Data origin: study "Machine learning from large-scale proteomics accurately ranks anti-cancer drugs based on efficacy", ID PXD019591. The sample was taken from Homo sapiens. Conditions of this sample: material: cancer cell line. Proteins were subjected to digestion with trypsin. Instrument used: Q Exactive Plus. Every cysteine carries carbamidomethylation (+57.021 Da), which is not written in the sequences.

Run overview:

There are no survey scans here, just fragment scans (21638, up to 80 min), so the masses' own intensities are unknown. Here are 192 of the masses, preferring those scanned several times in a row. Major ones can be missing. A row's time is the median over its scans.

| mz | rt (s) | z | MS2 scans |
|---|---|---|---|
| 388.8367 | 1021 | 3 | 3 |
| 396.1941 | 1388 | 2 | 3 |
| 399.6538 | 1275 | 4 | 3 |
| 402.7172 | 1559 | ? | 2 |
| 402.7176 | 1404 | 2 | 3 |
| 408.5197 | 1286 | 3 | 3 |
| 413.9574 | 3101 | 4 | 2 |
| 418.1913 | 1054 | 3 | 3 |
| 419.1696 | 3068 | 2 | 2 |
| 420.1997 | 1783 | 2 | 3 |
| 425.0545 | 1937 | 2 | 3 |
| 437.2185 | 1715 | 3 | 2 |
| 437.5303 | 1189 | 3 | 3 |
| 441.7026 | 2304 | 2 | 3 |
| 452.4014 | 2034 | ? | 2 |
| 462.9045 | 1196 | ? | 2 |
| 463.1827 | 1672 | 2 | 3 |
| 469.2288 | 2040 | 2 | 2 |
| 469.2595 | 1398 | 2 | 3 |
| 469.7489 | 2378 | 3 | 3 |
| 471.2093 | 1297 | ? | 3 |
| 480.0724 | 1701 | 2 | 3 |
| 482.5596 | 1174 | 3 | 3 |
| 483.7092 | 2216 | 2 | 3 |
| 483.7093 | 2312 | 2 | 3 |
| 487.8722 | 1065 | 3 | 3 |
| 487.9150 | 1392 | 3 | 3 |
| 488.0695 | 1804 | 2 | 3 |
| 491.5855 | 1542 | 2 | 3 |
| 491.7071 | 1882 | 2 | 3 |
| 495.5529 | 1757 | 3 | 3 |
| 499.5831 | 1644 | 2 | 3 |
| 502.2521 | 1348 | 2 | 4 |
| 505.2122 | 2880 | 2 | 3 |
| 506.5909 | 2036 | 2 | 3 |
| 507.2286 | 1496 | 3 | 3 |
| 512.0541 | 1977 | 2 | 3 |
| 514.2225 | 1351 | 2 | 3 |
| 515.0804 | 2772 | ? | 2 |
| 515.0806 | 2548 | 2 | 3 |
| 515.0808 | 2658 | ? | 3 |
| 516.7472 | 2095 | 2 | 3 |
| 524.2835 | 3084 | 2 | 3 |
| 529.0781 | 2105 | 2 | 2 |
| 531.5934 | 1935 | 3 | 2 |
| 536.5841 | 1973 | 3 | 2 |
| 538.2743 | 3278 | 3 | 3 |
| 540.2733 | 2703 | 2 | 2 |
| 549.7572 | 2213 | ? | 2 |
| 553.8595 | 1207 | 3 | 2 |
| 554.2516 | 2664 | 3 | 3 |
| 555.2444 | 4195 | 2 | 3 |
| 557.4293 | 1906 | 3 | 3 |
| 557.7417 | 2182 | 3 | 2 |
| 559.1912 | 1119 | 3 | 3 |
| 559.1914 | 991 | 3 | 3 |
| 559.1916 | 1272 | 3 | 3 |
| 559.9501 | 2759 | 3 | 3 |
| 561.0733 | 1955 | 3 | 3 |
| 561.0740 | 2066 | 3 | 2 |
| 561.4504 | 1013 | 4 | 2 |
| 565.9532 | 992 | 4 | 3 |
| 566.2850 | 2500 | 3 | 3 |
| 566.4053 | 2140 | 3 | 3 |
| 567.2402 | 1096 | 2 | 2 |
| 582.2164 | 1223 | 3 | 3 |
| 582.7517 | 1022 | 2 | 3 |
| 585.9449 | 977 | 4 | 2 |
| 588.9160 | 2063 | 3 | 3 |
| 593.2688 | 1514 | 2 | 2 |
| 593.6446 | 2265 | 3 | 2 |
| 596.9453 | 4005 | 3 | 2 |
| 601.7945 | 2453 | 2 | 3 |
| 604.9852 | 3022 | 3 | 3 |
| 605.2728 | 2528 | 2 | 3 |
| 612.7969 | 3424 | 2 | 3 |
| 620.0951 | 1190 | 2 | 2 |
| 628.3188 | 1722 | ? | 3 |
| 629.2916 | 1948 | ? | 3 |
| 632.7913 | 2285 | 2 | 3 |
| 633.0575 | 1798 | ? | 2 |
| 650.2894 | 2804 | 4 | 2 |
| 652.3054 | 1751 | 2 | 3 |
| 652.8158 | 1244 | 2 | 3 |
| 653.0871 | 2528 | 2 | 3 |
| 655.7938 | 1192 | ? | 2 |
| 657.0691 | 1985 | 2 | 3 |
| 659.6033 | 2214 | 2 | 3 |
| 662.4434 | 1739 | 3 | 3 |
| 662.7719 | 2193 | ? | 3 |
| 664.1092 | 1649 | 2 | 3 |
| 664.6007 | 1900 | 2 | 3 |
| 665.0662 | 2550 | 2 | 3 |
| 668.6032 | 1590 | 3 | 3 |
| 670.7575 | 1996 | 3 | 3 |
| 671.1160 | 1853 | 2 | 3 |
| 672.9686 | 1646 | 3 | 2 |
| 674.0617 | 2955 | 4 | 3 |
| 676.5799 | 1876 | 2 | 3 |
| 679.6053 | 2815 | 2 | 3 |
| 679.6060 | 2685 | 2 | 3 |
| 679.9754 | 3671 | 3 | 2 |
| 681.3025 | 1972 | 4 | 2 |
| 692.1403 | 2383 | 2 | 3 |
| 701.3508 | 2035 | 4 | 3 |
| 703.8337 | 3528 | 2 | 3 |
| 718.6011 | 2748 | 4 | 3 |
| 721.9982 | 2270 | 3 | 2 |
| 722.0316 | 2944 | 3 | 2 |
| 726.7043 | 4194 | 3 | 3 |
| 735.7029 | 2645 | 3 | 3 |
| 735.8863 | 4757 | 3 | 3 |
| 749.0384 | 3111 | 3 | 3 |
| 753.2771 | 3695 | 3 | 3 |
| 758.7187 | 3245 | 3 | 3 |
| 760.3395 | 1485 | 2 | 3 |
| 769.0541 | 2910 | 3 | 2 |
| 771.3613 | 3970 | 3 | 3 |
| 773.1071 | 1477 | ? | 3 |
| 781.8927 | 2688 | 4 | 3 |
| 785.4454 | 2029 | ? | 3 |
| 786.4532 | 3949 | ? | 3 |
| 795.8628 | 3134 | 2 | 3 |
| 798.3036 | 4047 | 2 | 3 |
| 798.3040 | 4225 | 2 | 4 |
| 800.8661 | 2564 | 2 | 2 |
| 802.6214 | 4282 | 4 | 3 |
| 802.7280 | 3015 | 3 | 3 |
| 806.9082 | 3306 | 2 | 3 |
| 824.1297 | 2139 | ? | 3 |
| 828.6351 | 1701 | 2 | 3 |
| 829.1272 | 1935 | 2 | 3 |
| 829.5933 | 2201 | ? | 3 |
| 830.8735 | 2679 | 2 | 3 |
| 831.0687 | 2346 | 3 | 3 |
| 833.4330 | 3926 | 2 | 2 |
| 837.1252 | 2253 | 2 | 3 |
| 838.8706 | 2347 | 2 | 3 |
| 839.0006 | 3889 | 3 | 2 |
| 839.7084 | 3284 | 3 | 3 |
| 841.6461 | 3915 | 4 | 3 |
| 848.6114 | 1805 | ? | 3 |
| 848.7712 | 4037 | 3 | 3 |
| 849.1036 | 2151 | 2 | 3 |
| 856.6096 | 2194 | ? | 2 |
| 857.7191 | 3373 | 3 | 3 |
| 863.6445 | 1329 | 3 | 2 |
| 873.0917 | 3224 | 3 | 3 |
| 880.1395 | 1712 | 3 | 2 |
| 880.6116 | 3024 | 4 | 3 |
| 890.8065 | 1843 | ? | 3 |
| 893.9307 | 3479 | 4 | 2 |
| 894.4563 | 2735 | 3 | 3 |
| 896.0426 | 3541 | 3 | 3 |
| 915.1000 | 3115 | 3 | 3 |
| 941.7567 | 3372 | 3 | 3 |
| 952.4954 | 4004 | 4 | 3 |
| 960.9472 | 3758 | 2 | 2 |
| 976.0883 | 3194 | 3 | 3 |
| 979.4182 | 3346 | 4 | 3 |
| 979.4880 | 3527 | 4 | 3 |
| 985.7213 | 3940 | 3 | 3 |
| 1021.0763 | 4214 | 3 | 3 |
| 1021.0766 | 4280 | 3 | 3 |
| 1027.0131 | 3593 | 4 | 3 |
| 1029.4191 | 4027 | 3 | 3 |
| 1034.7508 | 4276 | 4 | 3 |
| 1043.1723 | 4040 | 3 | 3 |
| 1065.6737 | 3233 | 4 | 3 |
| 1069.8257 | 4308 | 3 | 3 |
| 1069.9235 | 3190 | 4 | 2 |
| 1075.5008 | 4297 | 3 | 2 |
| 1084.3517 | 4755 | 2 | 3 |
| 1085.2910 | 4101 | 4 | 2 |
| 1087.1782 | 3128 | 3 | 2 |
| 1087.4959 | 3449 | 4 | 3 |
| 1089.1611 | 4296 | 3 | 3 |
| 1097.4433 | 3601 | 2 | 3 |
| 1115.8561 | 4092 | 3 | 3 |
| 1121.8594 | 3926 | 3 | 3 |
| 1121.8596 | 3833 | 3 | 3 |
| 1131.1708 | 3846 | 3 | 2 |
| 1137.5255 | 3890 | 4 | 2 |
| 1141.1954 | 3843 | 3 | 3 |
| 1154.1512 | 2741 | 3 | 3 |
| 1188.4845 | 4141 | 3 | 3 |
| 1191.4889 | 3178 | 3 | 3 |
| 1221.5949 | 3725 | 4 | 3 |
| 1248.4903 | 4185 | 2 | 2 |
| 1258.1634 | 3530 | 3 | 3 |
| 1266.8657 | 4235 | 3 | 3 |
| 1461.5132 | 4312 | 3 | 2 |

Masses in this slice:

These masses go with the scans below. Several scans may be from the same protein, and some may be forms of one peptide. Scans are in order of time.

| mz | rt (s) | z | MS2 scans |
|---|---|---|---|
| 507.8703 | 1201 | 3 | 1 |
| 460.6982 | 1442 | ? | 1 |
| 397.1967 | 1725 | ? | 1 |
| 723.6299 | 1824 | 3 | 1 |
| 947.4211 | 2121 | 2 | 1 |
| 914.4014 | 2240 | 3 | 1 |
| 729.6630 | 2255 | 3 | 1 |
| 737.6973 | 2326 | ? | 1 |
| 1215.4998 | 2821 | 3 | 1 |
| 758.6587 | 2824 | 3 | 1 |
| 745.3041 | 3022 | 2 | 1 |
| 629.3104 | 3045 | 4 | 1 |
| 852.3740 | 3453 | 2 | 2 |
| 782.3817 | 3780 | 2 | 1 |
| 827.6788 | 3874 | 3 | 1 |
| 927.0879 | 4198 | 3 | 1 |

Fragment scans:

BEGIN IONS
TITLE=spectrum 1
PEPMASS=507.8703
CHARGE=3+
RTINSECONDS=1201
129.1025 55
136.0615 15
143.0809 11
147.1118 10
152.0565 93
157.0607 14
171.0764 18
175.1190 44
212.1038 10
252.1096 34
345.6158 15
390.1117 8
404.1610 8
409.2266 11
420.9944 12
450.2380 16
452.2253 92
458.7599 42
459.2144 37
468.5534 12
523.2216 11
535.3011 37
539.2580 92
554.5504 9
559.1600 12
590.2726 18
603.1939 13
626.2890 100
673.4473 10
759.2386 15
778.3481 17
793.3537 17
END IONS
Interpreted peaks: 175.1190 is y1 +R, 452.2253 is y4 +GGY, 539.2580 is y5 +S, 626.2890 is y6 +S, 252.1096 is b2 +HN, 523.2216 is b5-H3PO4, 603.1939 is b5-H2O, 345.6158 is b6-H2O++
Top hit: HNS[+79.9663]TTSSTSSGGYR
How sure: possible, 45%
Competing matches: HNSTTS[+79.9663]STSSGGYR (unlikely, 15%); HNSTTSS[+79.9663]TSSGGYR (unlikely, 10%); HNST[+79.9663]TSSTSSGGYR (unlikely, 10%); something else (unlikely, 20%)
These differ only in where the modification sits.

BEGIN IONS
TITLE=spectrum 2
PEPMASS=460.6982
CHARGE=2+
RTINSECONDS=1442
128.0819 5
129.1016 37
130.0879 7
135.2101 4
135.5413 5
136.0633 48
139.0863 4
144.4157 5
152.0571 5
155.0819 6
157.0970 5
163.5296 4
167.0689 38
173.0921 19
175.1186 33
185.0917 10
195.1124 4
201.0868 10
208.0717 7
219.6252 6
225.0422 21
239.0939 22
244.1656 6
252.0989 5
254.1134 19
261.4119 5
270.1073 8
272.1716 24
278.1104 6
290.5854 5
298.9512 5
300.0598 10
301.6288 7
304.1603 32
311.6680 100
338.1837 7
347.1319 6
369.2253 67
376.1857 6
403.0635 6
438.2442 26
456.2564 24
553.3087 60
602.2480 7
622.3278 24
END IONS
Interpreted peaks: 175.1186 is y1 +R, 272.1716 is y2 +P, 369.2253 is y3 +P, 456.2564 is y4 +S, 553.3087 is y5 +P, 201.0868 is b2 +AE, 438.2442 is y4-H2O, 219.6252 is y4-H2O++, 622.3278 is y6-H3PO4, 311.6680 is y6-H3PO4++, 376.1857 is y7-H3PO4++, 270.1073 is b3-H3PO4, 173.0921 is a2, 157.0970 is int(PS-CO), 185.0917 is int(PS), 195.1124 is int(PP)
Top hit: AES[+79.9663]PSPPR
How sure: confident, 99%

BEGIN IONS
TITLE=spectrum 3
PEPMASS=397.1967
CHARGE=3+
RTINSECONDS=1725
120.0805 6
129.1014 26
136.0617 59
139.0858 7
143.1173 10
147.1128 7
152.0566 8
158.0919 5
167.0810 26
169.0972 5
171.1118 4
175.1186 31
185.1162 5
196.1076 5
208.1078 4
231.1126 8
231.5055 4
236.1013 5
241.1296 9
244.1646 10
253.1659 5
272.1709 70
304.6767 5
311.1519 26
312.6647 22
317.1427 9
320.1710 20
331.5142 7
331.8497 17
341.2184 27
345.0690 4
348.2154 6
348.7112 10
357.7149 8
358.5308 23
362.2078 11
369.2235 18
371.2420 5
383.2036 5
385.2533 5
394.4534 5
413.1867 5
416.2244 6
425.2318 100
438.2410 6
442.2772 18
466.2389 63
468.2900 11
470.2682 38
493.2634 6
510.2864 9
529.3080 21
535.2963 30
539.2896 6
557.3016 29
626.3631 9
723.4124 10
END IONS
Relative to scan 2, the neutral mass is about 269.19 Da heavier. Shared peaks include that scan's y1, y2 and y3. Moved by the same mass: that scan's b2 to 470.2682 (b4 here).
Interpreted peaks: 175.1186 is y1 +R, 272.1709 is y2 +P, 369.2235 is y3 +P, 185.1162 is y3++, 317.1427 is y5++ +PS[+79.9663], 470.2682 is b4, 557.3016 is b5 +S, 158.0919 is y1-NH3, 438.2410 is y4-H3PO4, 535.2963 is y5-H3PO4, 253.1659 is b2-NH3, 539.2896 is b5-H2O, 442.2772 is a4, 529.3080 is a5
Top hit: LRAESPS[+79.9663]PPR
How sure: confident, 98%

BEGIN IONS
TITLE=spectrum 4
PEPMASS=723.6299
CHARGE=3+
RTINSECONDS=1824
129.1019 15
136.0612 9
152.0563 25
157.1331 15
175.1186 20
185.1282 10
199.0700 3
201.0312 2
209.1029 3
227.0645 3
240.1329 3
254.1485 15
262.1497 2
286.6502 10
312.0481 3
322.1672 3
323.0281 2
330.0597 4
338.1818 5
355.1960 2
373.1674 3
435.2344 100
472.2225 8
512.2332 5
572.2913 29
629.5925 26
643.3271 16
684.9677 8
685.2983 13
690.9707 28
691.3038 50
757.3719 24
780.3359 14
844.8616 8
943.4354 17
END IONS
Interpreted peaks: 175.1186 is y1 +R, 338.1818 is y2 +Y, 435.2344 is y3 +P, 572.2913 is y4 +H, 286.6502 is y4++, 643.3271 is y5 +A, 322.1672 is y5++, 757.3719 is y6 +N, 943.4354 is y8 +GE, 472.2225 is y8++, 780.3359 is y13++, 844.8616 is y14++ +E, 185.1282 is b2 +AL, 254.1485 is b3-H3PO4, 512.2332 is b5-H3PO4, 157.1331 is a2, 690.9707 is p-H3PO4+++, 209.1029 is int(AH), 691.3038 is p-H3PO4+++ iso1
Top hit: ALS[+79.9663]EEKDEEDGENAHPYR
How sure: confident, 99%

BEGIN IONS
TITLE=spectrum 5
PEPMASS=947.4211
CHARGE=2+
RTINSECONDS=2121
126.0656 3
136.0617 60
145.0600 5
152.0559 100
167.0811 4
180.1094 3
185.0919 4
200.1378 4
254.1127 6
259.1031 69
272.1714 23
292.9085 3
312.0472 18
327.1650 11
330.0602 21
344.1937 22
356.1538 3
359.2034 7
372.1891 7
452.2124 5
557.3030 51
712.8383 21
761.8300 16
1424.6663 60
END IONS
Interpreted peaks: 272.1714 is y2 +PR, 359.2034 is y3 +S, 557.3030 is y5 +PT, 761.8300 is y16++, 145.0600 is b2 +SG, 259.1031 is b3 +N, 372.1891 is b4 +I, 1424.6663 is y16-H3PO4, 712.8383 is y16-H3PO4++, 452.2124 is b5-NH3, 344.1937 is a4, 167.0811 is int(PS-H2O), 185.0919 is int(PS)
Top hit: SGNIPSSPTASGGGS[+79.9663]PTSPR
How sure: likely, 65%
Competing matches: SGNIPSSPTAS[+79.9663]GGGSPTSPR (unlikely, 15%); something else (unlikely, 20%)
These differ only in where the modification sits.

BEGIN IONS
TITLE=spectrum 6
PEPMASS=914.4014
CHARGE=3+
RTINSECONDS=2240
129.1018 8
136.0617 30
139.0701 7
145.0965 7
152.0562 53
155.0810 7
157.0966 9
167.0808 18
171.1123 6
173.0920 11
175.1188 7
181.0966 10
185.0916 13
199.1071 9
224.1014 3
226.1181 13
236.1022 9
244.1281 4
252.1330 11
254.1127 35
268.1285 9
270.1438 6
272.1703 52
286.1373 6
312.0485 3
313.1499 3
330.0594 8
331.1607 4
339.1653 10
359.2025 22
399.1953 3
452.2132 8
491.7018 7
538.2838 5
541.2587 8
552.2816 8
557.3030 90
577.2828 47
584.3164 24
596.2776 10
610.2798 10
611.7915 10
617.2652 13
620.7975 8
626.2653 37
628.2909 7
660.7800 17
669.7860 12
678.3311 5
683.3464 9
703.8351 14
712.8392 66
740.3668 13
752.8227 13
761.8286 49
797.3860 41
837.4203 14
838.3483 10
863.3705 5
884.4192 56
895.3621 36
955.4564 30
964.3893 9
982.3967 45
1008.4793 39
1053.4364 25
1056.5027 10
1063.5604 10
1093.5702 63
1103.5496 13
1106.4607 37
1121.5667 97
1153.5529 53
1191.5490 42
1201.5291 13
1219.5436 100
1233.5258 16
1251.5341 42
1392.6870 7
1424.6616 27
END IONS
Interpreted peaks: 175.1188 is y1 +R, 272.1703 is y2 +P, 359.2025 is y3 +S, 557.3030 is y5 +PT, 838.3483 is y8 +GGS[+79.9663], 895.3621 is y9 +G, 982.3967 is y10 +S, 491.7018 is y10++, 1053.4364 is y11 +A, 1251.5341 is y13 +PT, 626.2653 is y13++, 669.7860 is y14++ +S, 761.8286 is y16++ +PS, 173.0920 is b2 +AT, 244.1281 is b3 +A, 331.1607 is b4 +S, 584.3164 is b6 +PR, 1106.4607 is b11, 1219.5436 is b12 +I, 610.2798 is b12++, 683.3464 is y7-H3PO4, 740.3668 is y8-H3PO4, 797.3860 is y9-H3PO4, 399.1953 is y9-H3PO4++, 884.4192 is y10-H3PO4, 964.3893 is y10-H2O, 955.4564 is y11-H3PO4, 1056.5027 is y12-H3PO4, 1153.5529 is y13-H3PO4, 1233.5258 is y13-H2O, 577.2828 is y13-H3PO4++, 617.2652 is y13-H2O++, 620.7975 is y14-H3PO4++, 660.7800 is y14-H2O++, 1424.6616 is y16-H3PO4, 712.8392 is y16-H3PO4++, 752.8227 is y16-H2O++, 155.0810 is b2-H2O, 226.1181 is b3-H2O, 313.1499 is b4-H2O, 837.4203 is b9-H3PO4, 1008.4793 is b11-H3PO4, 1121.5667 is b12-H3PO4, 1201.5291 is b12-H2O, 1392.6870 is b15-H3PO4, 145.0965 is a2, 1191.5490 is a12, 157.0966 is int(SP-CO), 167.0808 is int(SP-H2O), 171.1123 is int(PT-CO), 181.0966 is int(PT-H2O), 185.0916 is int(SP), 199.1071 is int(PT), 252.1330 is int(PTA-H2O), 268.1285 is int(SPT-H2O), 270.1438 is int(PTA), 286.1373 is int(SPT), 541.2587 is int(PSSPTA)
Top hit: ATASPRPS[+79.9663]SGNIPSSPTASGGGS[+79.9663]PTSPR
How sure: possible, 55%
Competing matches: ATASPRPSS[+79.9663]GNIPSSPTASGGGS[+79.9663]PTSPR (possible, 40%)
These differ only in where the modification sits.

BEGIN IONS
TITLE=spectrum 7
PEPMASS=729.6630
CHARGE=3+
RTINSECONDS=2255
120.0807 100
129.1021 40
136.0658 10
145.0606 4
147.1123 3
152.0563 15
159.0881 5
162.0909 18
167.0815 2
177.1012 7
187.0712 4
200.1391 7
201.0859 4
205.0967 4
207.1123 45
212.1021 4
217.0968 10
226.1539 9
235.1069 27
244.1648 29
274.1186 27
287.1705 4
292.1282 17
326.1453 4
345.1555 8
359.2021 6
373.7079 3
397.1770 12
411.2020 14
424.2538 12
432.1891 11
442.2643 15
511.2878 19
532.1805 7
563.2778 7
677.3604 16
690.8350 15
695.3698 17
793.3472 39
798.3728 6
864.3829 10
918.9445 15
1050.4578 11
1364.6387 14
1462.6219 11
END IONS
Interpreted peaks: 147.1123 is y1 +K, 244.1648 is y2 +P, 442.2643 is y4 +PT, 793.3472 is y7 +PSS[+79.9663], 397.1770 is y7++, 864.3829 is y8 +A, 1462.6219 is y14, 235.1069 is b2 +FS, 292.1282 is b3 +G, 129.1021 is y1-H2O, 226.1539 is y2-H2O, 424.2538 is y4-H2O, 511.2878 is y5-H3PO4, 695.3698 is y7-H3PO4, 1364.6387 is y14-H3PO4, 217.0968 is b2-H2O, 274.1186 is b3-H2O, 207.1123 is a2, 145.0606 is int(SG), 177.1012 is int(GF-CO), 187.0712 is int(GE), 200.1391 is int(AK), 201.0859 is int(EA), 205.0967 is int(GF), 212.1021 is int(PN), 287.1705 is int(SAK), 326.1453 is int(PNN), 120.0807 is Imm-F
Top hit: FSGFSAKPNNSGEAPSS[+79.9663]PTPK
How sure: probable, 95%

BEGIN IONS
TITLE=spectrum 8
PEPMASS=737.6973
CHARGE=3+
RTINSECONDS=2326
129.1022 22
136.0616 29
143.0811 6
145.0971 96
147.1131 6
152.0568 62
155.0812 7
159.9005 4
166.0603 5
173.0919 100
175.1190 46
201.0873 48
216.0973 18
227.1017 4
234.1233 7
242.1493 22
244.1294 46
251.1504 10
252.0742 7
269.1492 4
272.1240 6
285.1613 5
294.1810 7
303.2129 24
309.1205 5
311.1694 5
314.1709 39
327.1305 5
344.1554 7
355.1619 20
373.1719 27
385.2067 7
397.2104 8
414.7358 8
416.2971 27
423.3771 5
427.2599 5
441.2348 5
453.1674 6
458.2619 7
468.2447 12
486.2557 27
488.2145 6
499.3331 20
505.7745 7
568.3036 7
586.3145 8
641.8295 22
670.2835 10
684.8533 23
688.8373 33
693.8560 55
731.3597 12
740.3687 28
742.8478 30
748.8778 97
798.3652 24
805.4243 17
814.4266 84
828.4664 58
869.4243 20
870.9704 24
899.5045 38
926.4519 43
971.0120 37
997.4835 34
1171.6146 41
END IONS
Interpreted peaks: 175.1190 is y1 +R, 303.2129 is y2 +K, 416.2971 is y3 +L, 869.4243 is y7, 926.4519 is y8 +G, 997.4835 is y9 +A, 742.8478 is y14++, 173.0919 is b2 +TA, 244.1294 is b3 +A, 373.1719 is b4 +E, 486.2557 is b5 +L, 814.4266 is b8 +LQS, 499.3331 is y4-H3PO4, 828.4664 is y8-H3PO4, 414.7358 is y8-H3PO4++, 899.5045 is y9-H3PO4, 1171.6146 is y12-H3PO4, 586.3145 is y12-H3PO4++, 693.8560 is y14-H3PO4++, 798.3652 is y15-NH3++, 870.9704 is y17-H3PO4++, 971.0120 is y19-H3PO4++, 155.0812 is b2-H2O, 355.1619 is b4-H2O, 468.2447 is b5-H2O, 145.0971 is a2, 458.2619 is a5, 143.0811 is int(AA), 201.0873 is int(AE), 216.0973 is int(QS), 242.1493 is int(LQ), 272.1240 is int(AAE), 314.1709 is int(AEL), 344.1554 is int(QSQ), 385.2067 is int(AAEL)
Top hit: TAAELLQSQGSQAGGSQT[+79.9663]LKR
How sure: probable, 85%
Competing matches: TAAELLQSQGSQAGGS[+79.9663]QTLKR (unlikely, 15%)
These differ only in where the modification sits.

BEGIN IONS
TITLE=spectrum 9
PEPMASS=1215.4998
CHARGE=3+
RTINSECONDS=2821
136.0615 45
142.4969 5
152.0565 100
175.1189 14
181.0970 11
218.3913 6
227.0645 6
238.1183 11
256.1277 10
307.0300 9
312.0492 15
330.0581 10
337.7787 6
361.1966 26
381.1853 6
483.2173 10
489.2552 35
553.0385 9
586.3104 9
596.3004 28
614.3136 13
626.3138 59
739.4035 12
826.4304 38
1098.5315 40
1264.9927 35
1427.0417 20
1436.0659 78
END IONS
Interpreted peaks: 175.1189 is y1 +R, 361.1966 is y2 +W, 489.2552 is y3 +Q, 626.3138 is y4 +H, 739.4035 is y5 +I, 826.4304 is y6 +S, 1098.5315 is y9 +NSA, 1264.9927 is y20++, 1436.0659 is y24++, 256.1277 is b3 +TGP, 614.3136 is b7, 238.1183 is b3-H2O, 483.2173 is b6-H2O, 596.3004 is b7-H2O
Top hit: TGPTSGLCPSASPEEDEES[+79.9663]EDYQNSASIHQWR
How sure: likely, 65%
Competing matches: TGPTSGLCPSASPEEDEESEDY[+79.9663]QNSASIHQWR (unlikely, 10%); TGPTSGLCPSAS[+79.9663]PEEDEESEDYQNSASIHQWR (unlikely, 5%); something else (unlikely, 20%)
These differ only in where the modification sits.

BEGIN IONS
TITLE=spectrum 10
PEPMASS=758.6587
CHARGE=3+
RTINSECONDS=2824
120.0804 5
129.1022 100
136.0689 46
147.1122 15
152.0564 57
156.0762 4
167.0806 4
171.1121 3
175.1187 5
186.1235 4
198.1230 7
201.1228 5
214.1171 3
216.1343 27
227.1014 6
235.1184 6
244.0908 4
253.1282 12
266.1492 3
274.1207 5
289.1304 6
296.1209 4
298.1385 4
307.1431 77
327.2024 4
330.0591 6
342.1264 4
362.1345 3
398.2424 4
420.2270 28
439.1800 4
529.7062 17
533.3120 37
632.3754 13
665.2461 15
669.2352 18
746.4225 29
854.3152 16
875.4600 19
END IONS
Interpreted peaks: 147.1122 is y1 +K, 307.1431 is y2 +C, 420.2270 is y3 +I, 533.3120 is y4 +L, 632.3754 is y5 +V, 746.4225 is y6 +N, 875.4600 is y7 +E, 216.1343 is b2 +SK, 129.1022 is y1-H2O, 289.1304 is y2-H2O, 198.1230 is b2-H2O, 327.2024 is int(NVL), 342.1264 is int(PED), 439.1800 is int(PPED), 669.2352 is int(PPEDDD)
Top hit: SKPPEDDDANS[+79.9663]YENVLICK
How sure: likely, 75%
Competing matches: S[+79.9663]KPPEDDDANSYENVLICK (unlikely, 10%); something else (unlikely, 15%)
These differ only in where the modification sits.

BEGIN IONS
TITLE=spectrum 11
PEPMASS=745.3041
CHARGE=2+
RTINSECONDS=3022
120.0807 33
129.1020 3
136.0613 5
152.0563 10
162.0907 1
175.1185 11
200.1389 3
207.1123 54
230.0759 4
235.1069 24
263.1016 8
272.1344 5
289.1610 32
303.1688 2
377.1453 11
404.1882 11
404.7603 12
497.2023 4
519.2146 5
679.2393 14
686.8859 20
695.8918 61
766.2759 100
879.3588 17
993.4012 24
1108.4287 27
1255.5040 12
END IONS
Interpreted peaks: 175.1185 is y1 +R, 289.1610 is y2 +N, 404.1882 is y3 +D, 519.2146 is y4 +D, 679.2393 is y5 +C, 766.2759 is y6 +S, 879.3588 is y7 +I, 993.4012 is y8 +N, 1108.4287 is y9 +D, 1255.5040 is y10 +F, 235.1069 is b2 +SF, 497.2023 is b4 +FD, 272.1344 is y2-NH3, 207.1123 is a2, 230.0759 is int(DN), 263.1016 is int(FD), 377.1453 is int(FDN), 120.0807 is Imm-F
Top hit: SFFDNISCDDNR
How sure: confident, 99%

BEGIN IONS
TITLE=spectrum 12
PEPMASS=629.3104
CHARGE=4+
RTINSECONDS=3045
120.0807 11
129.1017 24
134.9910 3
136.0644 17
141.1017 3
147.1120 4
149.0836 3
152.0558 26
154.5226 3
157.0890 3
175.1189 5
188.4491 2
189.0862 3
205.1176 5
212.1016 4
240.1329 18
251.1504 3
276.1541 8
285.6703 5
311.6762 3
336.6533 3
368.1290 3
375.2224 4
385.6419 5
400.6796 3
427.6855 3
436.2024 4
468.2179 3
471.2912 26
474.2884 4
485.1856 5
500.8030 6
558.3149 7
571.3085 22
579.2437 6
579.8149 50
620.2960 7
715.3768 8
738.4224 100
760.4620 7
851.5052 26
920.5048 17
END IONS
Interpreted peaks: 175.1189 is y1 +R, 285.6703 is y6++, 738.4224 is y8 +PA, 851.5052 is y9 +L, 385.6419 is b6++, 485.1856 is b8++ +QA, 715.3768 is y15-NH3++, 336.6533 is b6-H3PO4++, 400.6796 is b7-H3PO4++, 436.2024 is b8-H3PO4++, 240.1329 is int(APA)
Top hit: KS[+79.9663]PTM[+15.9949]EQAVQTASAHLPAPAAVGR
How sure: likely, 80%
Competing matches: KSPT[+79.9663]M[+15.9949]EQAVQTASAHLPAPAAVGR (unlikely, 10%)
These differ only in where the modification sits.

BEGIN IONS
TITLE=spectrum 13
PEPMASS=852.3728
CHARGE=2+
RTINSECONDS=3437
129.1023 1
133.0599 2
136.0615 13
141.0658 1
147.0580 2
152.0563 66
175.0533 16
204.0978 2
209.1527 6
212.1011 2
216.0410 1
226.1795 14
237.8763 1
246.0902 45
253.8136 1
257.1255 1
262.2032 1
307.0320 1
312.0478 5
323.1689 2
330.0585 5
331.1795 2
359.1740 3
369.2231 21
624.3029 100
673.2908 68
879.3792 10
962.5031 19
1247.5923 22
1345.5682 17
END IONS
Interpreted peaks: none made
Top hit: none found

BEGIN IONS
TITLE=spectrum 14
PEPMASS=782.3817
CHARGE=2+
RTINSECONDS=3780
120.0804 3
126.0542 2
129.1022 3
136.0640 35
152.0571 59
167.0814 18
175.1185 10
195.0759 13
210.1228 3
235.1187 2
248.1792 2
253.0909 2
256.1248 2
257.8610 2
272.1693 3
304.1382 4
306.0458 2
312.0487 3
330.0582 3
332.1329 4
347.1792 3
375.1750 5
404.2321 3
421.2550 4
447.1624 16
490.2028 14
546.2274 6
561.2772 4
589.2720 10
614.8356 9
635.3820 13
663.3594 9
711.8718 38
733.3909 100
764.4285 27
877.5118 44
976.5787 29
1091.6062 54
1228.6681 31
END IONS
Interpreted peaks: 175.1185 is y1 +R, 421.2550 is y3 +FV, 635.3820 is y5 +TI, 764.4285 is y6 +E, 877.5118 is y7 +L, 976.5787 is y8 +V, 1091.6062 is y9 +D, 1228.6681 is y10 +H, 614.8356 is y10++, 663.3594 is y11++ +P, 404.2321 is y3-NH3, 375.1750 is b4-H3PO4, 490.2028 is b5-H3PO4, 589.2720 is b6-H3PO4, 733.3909 is p-H3PO4++, 235.1187 is int(PH), 253.0909 is int(HD), 120.0804 is Imm-F
Top hit: AS[+79.9663]PHDVLETIFVR
How sure: confident, 99%

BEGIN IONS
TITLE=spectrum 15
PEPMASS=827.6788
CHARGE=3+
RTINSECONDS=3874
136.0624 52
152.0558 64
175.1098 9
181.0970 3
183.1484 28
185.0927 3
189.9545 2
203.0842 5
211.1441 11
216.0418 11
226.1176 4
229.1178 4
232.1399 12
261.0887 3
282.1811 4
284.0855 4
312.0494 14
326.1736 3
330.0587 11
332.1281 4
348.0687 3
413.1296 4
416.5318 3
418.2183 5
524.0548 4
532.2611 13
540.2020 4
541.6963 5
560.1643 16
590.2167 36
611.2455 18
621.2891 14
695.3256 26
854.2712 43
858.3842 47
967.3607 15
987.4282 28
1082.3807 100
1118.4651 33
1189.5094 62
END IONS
Interpreted peaks: 232.1399 is y2 +GR, 418.2183 is y3 +W, 532.2611 is y4 +N, 695.3256 is y5 +Y, 858.3842 is y6 +Y, 987.4282 is y7 +E, 1118.4651 is y8 +M, 1189.5094 is y9 +A, 540.2020 is b5, 611.2455 is b6 +A, 854.2712 is b7 +Y[+79.9663], 967.3607 is b8 +I, 1082.3807 is b9 +D, 541.6963 is b9++, 590.2167 is b10++ +P, 183.1484 is int(PI-CO), 203.0842 is int(AM), 211.1441 is int(PI), 229.1178 is int(ID), 261.0887 is int(ME), 282.1811 is int(PIA), 332.1281 is int(AME), 216.0418 is Imm-Y(ph)
Top hit: HGSEEAY[+79.9663]IDPIAMEYYNWGR
How sure: confident, 99%

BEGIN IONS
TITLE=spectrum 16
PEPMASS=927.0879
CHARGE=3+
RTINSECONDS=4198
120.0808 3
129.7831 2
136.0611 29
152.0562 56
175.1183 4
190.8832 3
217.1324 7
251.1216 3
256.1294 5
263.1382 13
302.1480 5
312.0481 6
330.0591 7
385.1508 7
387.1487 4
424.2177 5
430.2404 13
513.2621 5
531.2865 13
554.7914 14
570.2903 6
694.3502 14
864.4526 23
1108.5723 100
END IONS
Interpreted peaks: 175.1183 is y1 +R, 430.2404 is y4 +PAS, 531.2865 is y5 +T, 694.3502 is y6 +Y, 864.4526 is y8 +GL, 1108.5723 is y10 +PF, 554.7914 is y10++, 424.2177 is y8-NH3++, 256.1294 is b3-H3PO4, 513.2621 is b6-H3PO4, 570.2903 is b7-H3PO4, 302.1480 is int(PFG), 120.0808 is Imm-F
Top hit: S[+79.9663]VSSVAGMGMDPSTAGGVPFGLYTPASR
How sure: unlikely, 25%
Competing matches: SVS[+79.9663]SVAGMGMDPSTAGGVPFGLYTPASR (unlikely, 25%); SVSS[+79.9663]VAGMGMDPSTAGGVPFGLYTPASR (unlikely, 20%); SVSSVAGMGMDPS[+79.9663]TAGGVPFGLYTPASR (unlikely, 10%); something else (unlikely, 20%)
These differ only in where the modification sits.

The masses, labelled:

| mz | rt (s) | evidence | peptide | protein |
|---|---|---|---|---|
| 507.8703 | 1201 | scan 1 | HNS[+79.9663]TTSSTSSGGYR (only a guess) | ABI1, if the peptide is right |
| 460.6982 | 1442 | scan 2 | AES[+79.9663]PSPPR | MNX1 |
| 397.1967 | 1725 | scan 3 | LRAESPS[+79.9663]PPR | MNX1 |
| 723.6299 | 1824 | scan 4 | ALS[+79.9663]EEKDEEDGENAHPYR | SAMSN1 |
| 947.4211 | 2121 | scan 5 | SGNIPSSPTASGGGS[+79.9663]PTSPR (uncertain) | BIN2, if the peptide is right |
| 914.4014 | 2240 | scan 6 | ATASPRPS[+79.9663]SGNIPSSPTASGGGS[+79.9663]PTSPR (site uncertain) | BIN2 |
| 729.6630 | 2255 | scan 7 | FSGFSAKPNNSGEAPSS[+79.9663]PTPK | LIG3 |
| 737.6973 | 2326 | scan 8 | TAAELLQSQGSQAGGSQT[+79.9663]LKR (site uncertain) | SEPTIN6 |
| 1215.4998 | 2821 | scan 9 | TGPTSGLCPSASPEEDEES[+79.9663]EDYQNSASIHQWR (site uncertain) | LAT2 |
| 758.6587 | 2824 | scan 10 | SKPPEDDDANS[+79.9663]YENVLICK (site uncertain) | LAT2 |
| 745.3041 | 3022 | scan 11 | SFFDNISCDDNR | LSM14A |
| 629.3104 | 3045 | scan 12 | KS[+79.9663]PTM[+15.9949]EQAVQTASAHLPAPAAVGR (site uncertain) | LSM14A |
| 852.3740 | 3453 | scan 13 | unknown | - |
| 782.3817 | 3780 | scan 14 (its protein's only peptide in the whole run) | AS[+79.9663]PHDVLETIFVR | ATG13 (rests on one peptide) |
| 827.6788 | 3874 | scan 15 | HGSEEAY[+79.9663]IDPIAMEYYNWGR | LAT2 |
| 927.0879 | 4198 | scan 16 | S[+79.9663]VSSVAGMGMDPSTAGGVPFGLYTPASR (site uncertain) | ZNRF1 |

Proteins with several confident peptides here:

- Scans 2 and 3: 2 peptides of Motor neuron and pancreas homeobox protein 1 (MNX1, P50219). These scans cover residues 73-82 of its 401 residues.
- Scans 9, 10 and 15: 3 peptides of Linker for activation of T-cells family member 2 (LAT2, Q9GZY6). These scans cover residues 104-123, 125-143 and 172-203 of its 243 residues.
- Scans 11 and 12: 2 peptides of Protein LSM14 homolog A (LSM14A, Q8ND56). These scans cover residues 191-214 and 368-379 of its 463 residues.